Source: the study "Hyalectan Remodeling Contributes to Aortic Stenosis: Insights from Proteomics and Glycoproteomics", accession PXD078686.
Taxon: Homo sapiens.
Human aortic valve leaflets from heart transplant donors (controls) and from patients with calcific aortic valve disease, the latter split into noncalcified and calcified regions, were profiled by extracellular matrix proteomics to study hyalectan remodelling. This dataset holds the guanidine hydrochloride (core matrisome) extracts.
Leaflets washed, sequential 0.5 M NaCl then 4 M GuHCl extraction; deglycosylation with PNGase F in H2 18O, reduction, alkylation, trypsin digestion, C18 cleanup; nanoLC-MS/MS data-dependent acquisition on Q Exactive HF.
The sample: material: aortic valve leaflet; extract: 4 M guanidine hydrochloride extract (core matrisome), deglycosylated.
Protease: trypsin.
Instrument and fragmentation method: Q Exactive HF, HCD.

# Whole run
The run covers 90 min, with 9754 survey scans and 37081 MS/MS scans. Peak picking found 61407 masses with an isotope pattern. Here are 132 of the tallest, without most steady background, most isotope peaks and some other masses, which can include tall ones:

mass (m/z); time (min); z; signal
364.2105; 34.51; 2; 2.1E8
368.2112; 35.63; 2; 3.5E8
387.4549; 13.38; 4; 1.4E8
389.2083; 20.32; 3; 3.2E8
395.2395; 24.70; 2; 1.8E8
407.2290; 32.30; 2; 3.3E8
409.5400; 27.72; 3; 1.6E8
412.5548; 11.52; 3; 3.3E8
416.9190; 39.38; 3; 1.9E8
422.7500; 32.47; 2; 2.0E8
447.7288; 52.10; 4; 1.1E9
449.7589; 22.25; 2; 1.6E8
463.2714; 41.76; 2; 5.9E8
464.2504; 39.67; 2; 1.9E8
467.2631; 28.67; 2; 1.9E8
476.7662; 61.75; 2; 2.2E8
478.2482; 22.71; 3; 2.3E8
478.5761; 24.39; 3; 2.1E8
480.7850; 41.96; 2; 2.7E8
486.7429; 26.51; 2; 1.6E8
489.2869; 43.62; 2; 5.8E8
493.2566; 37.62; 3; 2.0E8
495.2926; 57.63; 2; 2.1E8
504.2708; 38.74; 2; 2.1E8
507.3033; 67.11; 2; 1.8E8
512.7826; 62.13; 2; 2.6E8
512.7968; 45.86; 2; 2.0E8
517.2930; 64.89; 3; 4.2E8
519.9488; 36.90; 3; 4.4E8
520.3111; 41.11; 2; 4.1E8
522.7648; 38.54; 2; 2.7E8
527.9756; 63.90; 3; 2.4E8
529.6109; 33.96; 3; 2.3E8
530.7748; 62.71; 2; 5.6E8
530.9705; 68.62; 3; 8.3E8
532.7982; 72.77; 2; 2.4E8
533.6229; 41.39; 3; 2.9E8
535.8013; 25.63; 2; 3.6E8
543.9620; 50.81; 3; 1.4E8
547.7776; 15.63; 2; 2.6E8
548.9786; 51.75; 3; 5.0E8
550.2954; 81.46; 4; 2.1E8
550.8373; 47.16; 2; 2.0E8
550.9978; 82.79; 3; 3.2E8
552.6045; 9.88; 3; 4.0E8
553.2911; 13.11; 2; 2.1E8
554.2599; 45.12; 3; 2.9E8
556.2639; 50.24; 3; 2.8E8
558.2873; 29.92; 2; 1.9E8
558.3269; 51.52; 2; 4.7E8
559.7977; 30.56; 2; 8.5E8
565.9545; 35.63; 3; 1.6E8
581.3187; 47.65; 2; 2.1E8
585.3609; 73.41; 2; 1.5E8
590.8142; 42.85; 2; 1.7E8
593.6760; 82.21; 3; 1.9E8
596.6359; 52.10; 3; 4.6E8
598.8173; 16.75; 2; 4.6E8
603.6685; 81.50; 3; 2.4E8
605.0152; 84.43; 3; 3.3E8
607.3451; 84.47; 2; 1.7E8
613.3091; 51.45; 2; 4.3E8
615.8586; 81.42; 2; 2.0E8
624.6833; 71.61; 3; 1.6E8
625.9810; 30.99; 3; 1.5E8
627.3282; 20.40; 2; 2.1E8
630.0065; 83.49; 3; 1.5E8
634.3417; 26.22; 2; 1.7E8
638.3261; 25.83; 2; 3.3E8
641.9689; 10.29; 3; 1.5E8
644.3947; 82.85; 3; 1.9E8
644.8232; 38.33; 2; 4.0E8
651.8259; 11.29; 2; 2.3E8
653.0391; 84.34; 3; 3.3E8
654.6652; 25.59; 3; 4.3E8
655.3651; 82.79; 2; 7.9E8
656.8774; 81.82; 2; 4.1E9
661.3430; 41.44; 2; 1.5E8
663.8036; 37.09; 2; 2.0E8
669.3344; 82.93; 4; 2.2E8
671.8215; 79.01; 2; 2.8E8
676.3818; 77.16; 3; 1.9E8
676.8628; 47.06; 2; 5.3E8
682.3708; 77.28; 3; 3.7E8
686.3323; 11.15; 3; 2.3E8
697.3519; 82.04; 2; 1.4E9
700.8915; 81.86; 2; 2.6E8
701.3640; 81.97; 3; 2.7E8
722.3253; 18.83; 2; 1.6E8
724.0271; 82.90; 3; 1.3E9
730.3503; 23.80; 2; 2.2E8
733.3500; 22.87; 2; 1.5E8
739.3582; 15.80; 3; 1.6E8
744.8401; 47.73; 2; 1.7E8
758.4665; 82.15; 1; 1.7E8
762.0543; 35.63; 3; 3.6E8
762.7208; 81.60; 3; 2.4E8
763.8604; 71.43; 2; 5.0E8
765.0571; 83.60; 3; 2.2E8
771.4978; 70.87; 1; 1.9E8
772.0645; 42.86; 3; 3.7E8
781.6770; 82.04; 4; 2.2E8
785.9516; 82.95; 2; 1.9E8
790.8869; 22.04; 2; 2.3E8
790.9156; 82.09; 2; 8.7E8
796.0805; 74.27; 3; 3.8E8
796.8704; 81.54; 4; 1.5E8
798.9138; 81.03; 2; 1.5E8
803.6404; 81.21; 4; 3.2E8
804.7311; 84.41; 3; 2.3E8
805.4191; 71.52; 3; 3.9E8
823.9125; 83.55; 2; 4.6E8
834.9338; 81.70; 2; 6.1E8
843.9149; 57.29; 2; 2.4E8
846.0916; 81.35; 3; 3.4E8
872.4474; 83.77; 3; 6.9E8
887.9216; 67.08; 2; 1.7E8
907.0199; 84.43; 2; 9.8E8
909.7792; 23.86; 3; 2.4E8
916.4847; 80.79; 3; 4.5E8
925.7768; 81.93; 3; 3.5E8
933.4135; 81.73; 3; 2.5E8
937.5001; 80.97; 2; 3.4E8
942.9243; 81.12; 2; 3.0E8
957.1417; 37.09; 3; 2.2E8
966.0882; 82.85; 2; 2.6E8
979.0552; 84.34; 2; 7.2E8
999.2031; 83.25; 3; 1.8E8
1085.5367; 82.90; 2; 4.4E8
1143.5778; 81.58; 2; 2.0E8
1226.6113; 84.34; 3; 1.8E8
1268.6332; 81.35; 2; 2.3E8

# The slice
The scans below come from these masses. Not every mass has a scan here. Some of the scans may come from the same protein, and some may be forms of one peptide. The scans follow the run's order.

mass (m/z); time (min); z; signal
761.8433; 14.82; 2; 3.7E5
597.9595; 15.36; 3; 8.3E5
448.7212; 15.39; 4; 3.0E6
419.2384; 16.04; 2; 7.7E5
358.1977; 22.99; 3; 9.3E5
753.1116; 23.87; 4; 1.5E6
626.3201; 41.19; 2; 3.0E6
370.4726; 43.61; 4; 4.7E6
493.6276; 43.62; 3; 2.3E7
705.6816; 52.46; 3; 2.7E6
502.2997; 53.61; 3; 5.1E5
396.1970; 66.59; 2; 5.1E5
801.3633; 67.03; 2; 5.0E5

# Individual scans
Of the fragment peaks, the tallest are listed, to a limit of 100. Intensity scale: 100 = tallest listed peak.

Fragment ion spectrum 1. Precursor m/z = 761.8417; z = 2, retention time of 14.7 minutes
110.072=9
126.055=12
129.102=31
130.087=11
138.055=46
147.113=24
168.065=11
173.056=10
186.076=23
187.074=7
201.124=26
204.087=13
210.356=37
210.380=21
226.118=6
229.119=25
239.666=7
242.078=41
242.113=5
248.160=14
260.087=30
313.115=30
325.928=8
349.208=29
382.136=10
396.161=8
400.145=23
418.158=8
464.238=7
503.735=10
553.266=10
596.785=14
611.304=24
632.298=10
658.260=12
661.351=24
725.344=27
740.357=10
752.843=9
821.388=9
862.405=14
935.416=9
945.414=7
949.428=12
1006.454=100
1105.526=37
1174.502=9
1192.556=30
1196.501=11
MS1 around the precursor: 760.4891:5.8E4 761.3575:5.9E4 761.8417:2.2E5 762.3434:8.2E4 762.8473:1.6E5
Ranked matches:
1) DGSASVGSHNFDTTK: 0.99
Source protein: Collagen alpha-1(VI) chain (COL6A1, P12109)
Peak assignments:
110.072,imm H
129.102,y1-18
130.087,y1-17
147.113,y1
173.056,b2
242.078,b3-18
248.160,y2
260.087,b3
313.115,b4-18
349.208,y3
396.161,internal GSHN
400.145,b5-18
418.158,b5
464.238,y4
503.735,y9^2+
553.266,y10^2+
596.785,y11^2+
611.304,y5
632.298,y12^2+
725.344,y6
752.843,precursor-18^2+
862.405,y7
949.428,y8
1006.454,y9
1105.526,y10
1192.556,y11

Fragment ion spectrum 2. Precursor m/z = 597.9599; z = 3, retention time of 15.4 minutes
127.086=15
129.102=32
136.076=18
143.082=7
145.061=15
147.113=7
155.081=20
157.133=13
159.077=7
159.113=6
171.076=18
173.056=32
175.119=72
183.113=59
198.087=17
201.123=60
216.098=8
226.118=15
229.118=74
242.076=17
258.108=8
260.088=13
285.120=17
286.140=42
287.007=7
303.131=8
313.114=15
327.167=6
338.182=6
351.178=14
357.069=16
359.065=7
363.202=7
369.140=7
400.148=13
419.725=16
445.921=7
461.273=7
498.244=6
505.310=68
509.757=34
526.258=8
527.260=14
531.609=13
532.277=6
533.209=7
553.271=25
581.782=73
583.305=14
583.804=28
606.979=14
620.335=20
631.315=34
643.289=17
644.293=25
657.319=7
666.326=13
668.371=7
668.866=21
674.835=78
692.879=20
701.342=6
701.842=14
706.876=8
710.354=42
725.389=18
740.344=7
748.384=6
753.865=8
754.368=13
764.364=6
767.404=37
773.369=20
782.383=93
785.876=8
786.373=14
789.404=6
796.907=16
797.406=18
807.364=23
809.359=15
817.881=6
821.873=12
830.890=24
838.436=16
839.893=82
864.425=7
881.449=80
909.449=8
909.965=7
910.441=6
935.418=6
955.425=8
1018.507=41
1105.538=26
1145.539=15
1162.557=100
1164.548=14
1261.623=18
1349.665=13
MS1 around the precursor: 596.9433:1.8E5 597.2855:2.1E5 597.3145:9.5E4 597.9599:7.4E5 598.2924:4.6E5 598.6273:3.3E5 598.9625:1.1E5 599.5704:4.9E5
Ranked matches:
1) LDGSASVGSHNFDTTKR: 0.99
Source protein: Collagen alpha-1(VI) chain (COL6A1, P12109)
Peak assignments:
145.061,internal GS
159.077,internal SA
173.056,internal DG
175.119,y1
198.087,internal GSA-18
201.123,a2
216.098,internal GSA
229.118,b2
242.076,internal DGS-18
260.088,internal DGS
286.140,b3
303.131,internal GSAS
505.310,y4
509.757,y8^2+
553.271,y9^2+
581.782,y10^2+
620.335,y5
631.315,y11^2+
666.326,y12-17^2+
674.835,y12^2+
701.342,y13-18^2+
701.842,y13-17^2+
710.354,y13^2+
753.865,y14^2+
754.368,y14^2+ isotope
767.404,y6
773.369,y15-18^2+
782.383,y15^2+
830.890,y16-18^2+
839.893,y16^2+
864.425,y7-17
881.449,y7
1018.507,y8
1105.538,y9
1145.539,y10-17
1162.557,y10
1261.623,y11

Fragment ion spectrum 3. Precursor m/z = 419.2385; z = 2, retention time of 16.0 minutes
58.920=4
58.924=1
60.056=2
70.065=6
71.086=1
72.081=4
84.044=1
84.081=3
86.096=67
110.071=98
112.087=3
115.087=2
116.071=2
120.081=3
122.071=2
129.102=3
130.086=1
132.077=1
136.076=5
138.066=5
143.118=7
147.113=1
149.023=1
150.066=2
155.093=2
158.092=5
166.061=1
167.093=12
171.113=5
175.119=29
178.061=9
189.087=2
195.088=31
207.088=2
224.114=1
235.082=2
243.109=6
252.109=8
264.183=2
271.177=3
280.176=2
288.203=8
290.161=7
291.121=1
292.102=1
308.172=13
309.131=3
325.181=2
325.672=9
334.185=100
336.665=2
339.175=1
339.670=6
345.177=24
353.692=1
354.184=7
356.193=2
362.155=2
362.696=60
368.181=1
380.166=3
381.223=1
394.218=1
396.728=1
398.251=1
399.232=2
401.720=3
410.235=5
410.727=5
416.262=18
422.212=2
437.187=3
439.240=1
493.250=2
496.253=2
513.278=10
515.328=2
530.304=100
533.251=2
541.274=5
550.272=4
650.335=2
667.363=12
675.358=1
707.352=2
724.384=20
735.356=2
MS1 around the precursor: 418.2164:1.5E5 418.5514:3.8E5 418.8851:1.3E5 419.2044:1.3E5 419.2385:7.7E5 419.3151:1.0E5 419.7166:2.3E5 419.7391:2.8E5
Ranked matches:
1) HVANQLR: 0.90
Source protein: Guanylate cyclase soluble subunit beta-2 (GUCY1B2, O75343)
Peak assignments:
72.081,imm V
84.044,imm Q-17
86.096,imm L/I
110.071,imm H
112.087,imm R-17
143.118,internal VA-28
158.092,y1-17
171.113,internal VA
175.119,y1
243.109,internal NQ
271.177,y2-17
280.176,a3
288.203,y2
290.161,b3-18
308.172,b3
356.193,internal NQL
394.218,a4
398.251,y3-18
399.232,y3-17
410.235,precursor-18^2+
410.727,precursor-17^2+
416.262,y3
422.212,b4
513.278,y4-17
530.304,y4
533.251,b5-17
550.272,b5

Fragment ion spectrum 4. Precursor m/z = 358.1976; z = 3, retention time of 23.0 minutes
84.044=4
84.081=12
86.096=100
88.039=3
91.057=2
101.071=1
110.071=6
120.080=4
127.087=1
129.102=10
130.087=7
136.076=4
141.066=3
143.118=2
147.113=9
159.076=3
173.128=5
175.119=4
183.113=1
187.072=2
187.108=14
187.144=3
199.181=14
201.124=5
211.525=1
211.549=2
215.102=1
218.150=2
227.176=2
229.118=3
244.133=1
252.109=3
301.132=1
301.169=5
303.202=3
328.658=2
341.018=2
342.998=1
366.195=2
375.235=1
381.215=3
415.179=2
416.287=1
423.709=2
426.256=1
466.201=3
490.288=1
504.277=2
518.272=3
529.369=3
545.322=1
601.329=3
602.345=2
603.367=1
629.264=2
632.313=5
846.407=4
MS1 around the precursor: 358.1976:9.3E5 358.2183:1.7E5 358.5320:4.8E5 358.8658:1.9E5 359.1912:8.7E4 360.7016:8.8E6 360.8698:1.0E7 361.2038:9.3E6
Ranked matches:
1) LIDVNHYAK: 0.99
Source protein: Spectrin alpha chain, non-erythrocytic 1 (SPTAN1, Q13813)
Peak assignments:
84.081,imm K-17
86.096,imm L/I
88.039,imm D
110.071,imm H
129.102,y1-18
130.087,y1-17
136.076,imm Y
147.113,y1
187.108,internal DV-28
199.181,a2
201.124,y2-17
215.102,internal DV
218.150,y2
227.176,b2
229.118,internal ID
252.109,internal NH
301.132,internal HY
366.195,y6^2+
381.215,y3
423.709,y7^2+
466.201,internal DVNH
518.272,y4
632.313,y5
846.407,y7

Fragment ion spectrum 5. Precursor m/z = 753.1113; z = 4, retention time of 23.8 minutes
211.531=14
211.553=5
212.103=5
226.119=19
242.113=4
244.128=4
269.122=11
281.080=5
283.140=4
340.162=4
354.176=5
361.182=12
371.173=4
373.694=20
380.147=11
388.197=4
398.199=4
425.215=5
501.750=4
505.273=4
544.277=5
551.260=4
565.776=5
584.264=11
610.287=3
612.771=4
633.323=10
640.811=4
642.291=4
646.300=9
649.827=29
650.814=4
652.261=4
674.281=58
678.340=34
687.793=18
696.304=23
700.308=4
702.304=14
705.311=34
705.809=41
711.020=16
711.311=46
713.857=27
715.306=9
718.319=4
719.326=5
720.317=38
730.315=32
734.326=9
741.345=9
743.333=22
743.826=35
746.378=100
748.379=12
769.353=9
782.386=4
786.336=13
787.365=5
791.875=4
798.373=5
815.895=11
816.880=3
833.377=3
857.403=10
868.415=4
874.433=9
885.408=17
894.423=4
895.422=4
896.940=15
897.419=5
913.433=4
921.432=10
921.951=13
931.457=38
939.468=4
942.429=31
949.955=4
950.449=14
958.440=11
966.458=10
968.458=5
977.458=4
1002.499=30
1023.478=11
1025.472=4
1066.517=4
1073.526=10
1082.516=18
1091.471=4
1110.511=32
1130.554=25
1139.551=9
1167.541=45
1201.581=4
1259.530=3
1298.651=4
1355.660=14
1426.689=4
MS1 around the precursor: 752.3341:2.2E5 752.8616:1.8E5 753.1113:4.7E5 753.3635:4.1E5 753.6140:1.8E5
Ranked matches: no peptide assigned

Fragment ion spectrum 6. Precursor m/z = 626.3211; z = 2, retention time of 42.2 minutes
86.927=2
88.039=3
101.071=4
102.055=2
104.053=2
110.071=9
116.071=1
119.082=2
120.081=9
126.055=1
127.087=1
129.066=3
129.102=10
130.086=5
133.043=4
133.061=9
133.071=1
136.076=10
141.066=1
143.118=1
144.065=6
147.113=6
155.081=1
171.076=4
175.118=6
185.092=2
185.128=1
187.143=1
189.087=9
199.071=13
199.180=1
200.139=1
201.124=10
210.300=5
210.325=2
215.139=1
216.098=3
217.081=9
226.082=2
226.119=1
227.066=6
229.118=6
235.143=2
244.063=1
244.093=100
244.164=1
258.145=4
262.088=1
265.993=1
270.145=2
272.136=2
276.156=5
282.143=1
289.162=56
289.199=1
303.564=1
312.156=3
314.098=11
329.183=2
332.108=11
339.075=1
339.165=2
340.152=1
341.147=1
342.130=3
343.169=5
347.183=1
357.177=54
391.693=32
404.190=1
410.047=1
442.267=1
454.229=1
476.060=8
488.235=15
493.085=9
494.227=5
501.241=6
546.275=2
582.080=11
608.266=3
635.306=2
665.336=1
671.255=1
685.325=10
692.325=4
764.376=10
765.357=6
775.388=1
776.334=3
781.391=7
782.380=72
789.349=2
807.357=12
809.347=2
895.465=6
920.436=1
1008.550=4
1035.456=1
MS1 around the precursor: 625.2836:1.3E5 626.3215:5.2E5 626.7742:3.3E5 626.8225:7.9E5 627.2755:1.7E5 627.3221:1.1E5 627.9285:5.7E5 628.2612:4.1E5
Ranked matches:
1) DQLLPPSPN(deam)NR: 0.99
Source protein: Collagen alpha-1(VI) chain (COL6A1, P12109)
Peak assignments:
88.039,a1
101.071,imm Q
175.118,y1
185.092,internal PS
216.098,a2
226.082,b2-18
227.066,b2-17
244.093,b2
272.136,y2-17
282.143,internal PPS
289.162,y2
329.183,a3
339.165,b3-18
340.152,b3-17
343.169,y6^2+
357.177,b3
391.693,y7^2+
404.190,y3
494.227,internal PPSPN(deam)
501.241,y4
608.266,internal PPSPN(deam)N
685.325,y6
764.376,y7-18
765.357,y7-17
782.380,y7
895.465,y8
1008.550,y9

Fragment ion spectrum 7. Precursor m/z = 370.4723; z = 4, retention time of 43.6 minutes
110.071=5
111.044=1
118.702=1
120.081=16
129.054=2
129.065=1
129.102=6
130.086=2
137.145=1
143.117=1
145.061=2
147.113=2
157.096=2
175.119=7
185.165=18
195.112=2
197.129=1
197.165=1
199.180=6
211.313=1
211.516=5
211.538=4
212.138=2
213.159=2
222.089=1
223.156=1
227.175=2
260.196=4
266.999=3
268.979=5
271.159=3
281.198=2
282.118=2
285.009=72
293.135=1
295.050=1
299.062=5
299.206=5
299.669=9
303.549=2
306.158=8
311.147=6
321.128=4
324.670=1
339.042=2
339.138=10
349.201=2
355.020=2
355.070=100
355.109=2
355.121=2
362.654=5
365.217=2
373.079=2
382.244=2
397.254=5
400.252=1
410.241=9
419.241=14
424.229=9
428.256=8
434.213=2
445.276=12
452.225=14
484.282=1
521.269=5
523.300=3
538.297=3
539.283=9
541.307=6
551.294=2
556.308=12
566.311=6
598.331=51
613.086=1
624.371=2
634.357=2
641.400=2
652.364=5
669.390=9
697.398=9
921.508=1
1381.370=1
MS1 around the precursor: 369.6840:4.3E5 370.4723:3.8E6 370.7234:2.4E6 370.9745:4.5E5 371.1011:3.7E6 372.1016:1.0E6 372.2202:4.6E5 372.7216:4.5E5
Ranked matches:
1) KGLEQLLVGGSHLK: 0.99
Source protein: Collagen alpha-1(VI) chain (COL6A1, P12109)
Peak assignments:
110.071,imm H
129.102,y1-18
130.086,y1-17
147.113,y1
260.196,y2
271.159,y5^2+
281.198,b3-18
282.118,internal GSH
299.206,b3
299.669,y6^2+
339.138,internal GGSH
349.201,y7^2+
397.254,y3
400.252,a4
410.241,b4-18
428.256,b4
484.282,y4
523.300,y5-18
538.297,b5-18
539.283,b5-17
541.307,y5
556.308,b5
598.331,y6
641.400,a6
652.364,b6-17
669.390,b6
697.398,y7

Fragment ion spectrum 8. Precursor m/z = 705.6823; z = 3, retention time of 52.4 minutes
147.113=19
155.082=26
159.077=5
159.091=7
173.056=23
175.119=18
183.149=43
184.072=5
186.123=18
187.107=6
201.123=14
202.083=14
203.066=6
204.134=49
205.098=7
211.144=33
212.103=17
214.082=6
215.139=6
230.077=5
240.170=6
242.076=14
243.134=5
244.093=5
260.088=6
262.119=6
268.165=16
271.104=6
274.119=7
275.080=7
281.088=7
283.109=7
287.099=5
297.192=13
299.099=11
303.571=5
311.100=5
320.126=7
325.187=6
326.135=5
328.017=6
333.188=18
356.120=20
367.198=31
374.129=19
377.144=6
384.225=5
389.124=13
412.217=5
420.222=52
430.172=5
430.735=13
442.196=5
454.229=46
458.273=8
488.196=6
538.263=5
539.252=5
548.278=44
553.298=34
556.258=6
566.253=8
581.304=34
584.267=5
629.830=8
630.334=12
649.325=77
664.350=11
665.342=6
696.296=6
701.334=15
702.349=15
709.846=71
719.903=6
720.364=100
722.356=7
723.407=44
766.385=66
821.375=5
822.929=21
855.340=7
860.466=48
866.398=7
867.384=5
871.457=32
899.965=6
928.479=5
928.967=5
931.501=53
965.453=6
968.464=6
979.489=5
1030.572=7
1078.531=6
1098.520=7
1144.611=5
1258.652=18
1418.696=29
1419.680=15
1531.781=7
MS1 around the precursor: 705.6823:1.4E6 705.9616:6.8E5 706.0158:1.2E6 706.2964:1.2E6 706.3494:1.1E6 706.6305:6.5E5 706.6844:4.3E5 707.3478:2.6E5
Ranked matches:
1) GDSGGPLLC(cam)NNVAHGIVSYGK: 0.99
Source protein: Cathepsin G (CTSG, P08311)
Peak assignments:
147.113,y1
155.082,internal GP
173.056,b2
183.149,internal PL-28
184.072,internal SGG-18
186.123,y2-18
187.107,y2-17
202.083,internal SGG
203.066,internal DS
204.134,y2
211.144,internal PL
212.103,internal GGP
242.076,b3-18
260.088,b3
268.165,internal GPL
274.119,internal LC(cam)
275.080,internal C(cam)N
299.099,b4-18
325.187,internal GGPL
356.120,b5-18
367.198,y3
374.129,b5
389.124,internal C(cam)NN
430.735,y8^2+
454.229,y4
488.196,internal C(cam)NNV
553.298,y5
566.253,b7-18
584.267,b7
629.830,y12^2+
701.334,y13-17^2+
709.846,y13^2+
723.407,y7
766.385,y14^2+
822.929,y15^2+
860.466,y8
871.457,y16^2+
899.965,y17^2+
928.479,y18^2+
931.501,y9
1030.572,y10
1144.611,y11
1258.652,y12
1418.696,y13
1531.781,y14

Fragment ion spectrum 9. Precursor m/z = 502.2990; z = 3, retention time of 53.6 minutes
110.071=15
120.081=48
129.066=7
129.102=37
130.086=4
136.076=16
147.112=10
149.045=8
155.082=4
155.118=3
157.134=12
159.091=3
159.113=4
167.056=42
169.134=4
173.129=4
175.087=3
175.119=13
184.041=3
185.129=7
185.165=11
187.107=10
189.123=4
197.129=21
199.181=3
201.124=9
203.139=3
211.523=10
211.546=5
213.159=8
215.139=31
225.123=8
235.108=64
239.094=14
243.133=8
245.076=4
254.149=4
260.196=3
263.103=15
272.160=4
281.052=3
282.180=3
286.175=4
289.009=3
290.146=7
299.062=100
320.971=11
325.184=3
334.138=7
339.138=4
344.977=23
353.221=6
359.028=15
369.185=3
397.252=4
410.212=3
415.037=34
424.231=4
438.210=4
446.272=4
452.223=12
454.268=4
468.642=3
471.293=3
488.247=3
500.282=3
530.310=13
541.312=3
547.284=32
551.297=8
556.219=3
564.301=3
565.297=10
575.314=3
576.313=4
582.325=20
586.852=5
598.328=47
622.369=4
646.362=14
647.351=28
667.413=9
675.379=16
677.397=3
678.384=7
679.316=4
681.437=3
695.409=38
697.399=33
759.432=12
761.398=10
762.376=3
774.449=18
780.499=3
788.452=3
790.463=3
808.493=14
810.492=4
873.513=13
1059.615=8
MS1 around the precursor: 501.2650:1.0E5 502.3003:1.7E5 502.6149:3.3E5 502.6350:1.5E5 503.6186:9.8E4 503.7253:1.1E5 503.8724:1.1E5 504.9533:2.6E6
Ranked matches:
1) (+26)-KGLEQLLVGGSHLK: 0.35
Source protein: Collagen alpha-1(VI) chain (COL6A1, P12109), if the peptide is right
Peak assignments:
110.071,imm H
129.102,y1-18
130.086,y1-17
147.112,y1
155.118,b1
260.196,y2
397.252,y3
454.268,b4
541.312,y5
565.297,b5-17
582.325,b5
598.328,y6
667.413,a6
677.397,b6-18
678.384,b6-17
695.409,b6
697.399,y7
780.499,a7
808.493,b7
810.492,y8

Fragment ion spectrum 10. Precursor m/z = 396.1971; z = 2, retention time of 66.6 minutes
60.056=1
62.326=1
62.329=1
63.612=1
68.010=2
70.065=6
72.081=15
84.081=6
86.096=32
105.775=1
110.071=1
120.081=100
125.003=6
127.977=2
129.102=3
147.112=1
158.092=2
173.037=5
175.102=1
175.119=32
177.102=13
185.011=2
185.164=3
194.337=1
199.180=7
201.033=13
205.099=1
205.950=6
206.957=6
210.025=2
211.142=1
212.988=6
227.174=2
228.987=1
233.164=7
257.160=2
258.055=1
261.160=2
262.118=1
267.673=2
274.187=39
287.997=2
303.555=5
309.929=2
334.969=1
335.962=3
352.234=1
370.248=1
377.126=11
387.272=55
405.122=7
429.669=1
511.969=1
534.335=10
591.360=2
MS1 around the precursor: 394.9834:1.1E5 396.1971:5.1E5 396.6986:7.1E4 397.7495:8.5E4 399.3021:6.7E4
Ranked matches:
1) C(pyrocam)GGFLVR: 0.65
Source protein: Cathepsin G (CTSG, P08311), if the peptide is right
Peak assignments:
72.081,imm V
86.096,imm L/I
120.081,imm F
158.092,y1-17
173.037,a2
175.119,y1
177.102,internal GF-28
201.033,b2
205.099,internal GF
233.164,internal FL-28
257.160,y2-17
258.055,b3
261.160,internal FL
262.118,internal GGF
267.673,y4^2+
274.187,y2
370.248,y3-17
377.126,a4
387.272,y3
405.122,b4
534.335,y4
591.360,y5

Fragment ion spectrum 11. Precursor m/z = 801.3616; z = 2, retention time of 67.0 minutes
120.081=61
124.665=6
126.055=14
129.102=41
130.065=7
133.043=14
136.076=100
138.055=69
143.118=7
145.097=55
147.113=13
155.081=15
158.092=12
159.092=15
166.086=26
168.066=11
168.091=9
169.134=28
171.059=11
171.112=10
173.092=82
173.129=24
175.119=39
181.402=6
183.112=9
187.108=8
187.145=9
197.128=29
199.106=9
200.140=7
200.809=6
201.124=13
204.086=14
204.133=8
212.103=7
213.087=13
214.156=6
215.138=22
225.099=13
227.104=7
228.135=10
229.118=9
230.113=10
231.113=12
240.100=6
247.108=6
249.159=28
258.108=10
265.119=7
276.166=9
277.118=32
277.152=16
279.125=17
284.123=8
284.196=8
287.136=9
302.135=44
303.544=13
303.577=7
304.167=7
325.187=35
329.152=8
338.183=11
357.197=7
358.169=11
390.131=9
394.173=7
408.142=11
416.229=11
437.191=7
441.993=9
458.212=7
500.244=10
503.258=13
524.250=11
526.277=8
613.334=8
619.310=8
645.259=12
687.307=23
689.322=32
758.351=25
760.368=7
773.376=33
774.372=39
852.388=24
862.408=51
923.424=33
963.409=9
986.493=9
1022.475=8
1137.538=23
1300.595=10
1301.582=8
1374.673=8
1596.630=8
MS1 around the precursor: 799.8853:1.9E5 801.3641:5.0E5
Ranked matches:
1) TAEYDVAYGESHLF: 0.99
Source protein: Collagen alpha-1(VI) chain (COL6A1, P12109)
Peak assignments:
120.081,imm F
136.076,imm Y
145.097,a2
155.081,b2-18
166.086,y1
173.092,b2
284.123,b3-18
302.135,b3
338.183,internal SHL
390.131,internal EYD-18
408.142,internal EYD
416.229,y3
503.258,y4
689.322,y6
852.388,y7
923.424,y8
1137.538,y10
1300.595,y11

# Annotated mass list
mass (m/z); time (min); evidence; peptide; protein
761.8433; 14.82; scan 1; DGSASVGSHNFDTTK; COL6A1
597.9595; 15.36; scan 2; LDGSASVGSHNFDTTKR; COL6A1
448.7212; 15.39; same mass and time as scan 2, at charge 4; LDGSASVGSHNFDTTKR; COL6A1
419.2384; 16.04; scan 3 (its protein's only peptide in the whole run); HVANQLR; GUCY1B2 (rests on one peptide)
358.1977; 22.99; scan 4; LIDVNHYAK; SPTAN1
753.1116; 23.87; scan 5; not assigned; -
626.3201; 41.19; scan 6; DQLLPPSPN(deam)NR; COL6A1
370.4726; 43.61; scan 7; KGLEQLLVGGSHLK; COL6A1
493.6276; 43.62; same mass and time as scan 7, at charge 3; KGLEQLLVGGSHLK; COL6A1
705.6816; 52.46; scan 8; GDSGGPLLC(cam)NNVAHGIVSYGK; CTSG
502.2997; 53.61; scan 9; (+26)-KGLEQLLVGGSHLK (only a guess); COL6A1, if the peptide is right
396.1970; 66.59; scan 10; C(pyrocam)GGFLVR (uncertain); CTSG, if the peptide is right
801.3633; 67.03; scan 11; TAEYDVAYGESHLF; COL6A1

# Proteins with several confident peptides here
- Scans 1, 2, 6, 7 and 11: 5 peptides of Collagen alpha-1(VI) chain (COL6A1, P12109). These scans cover residues 135-148, 712-722, 834-850 and 991-1004 of its 1028 residues. Scan 9 may belong here too.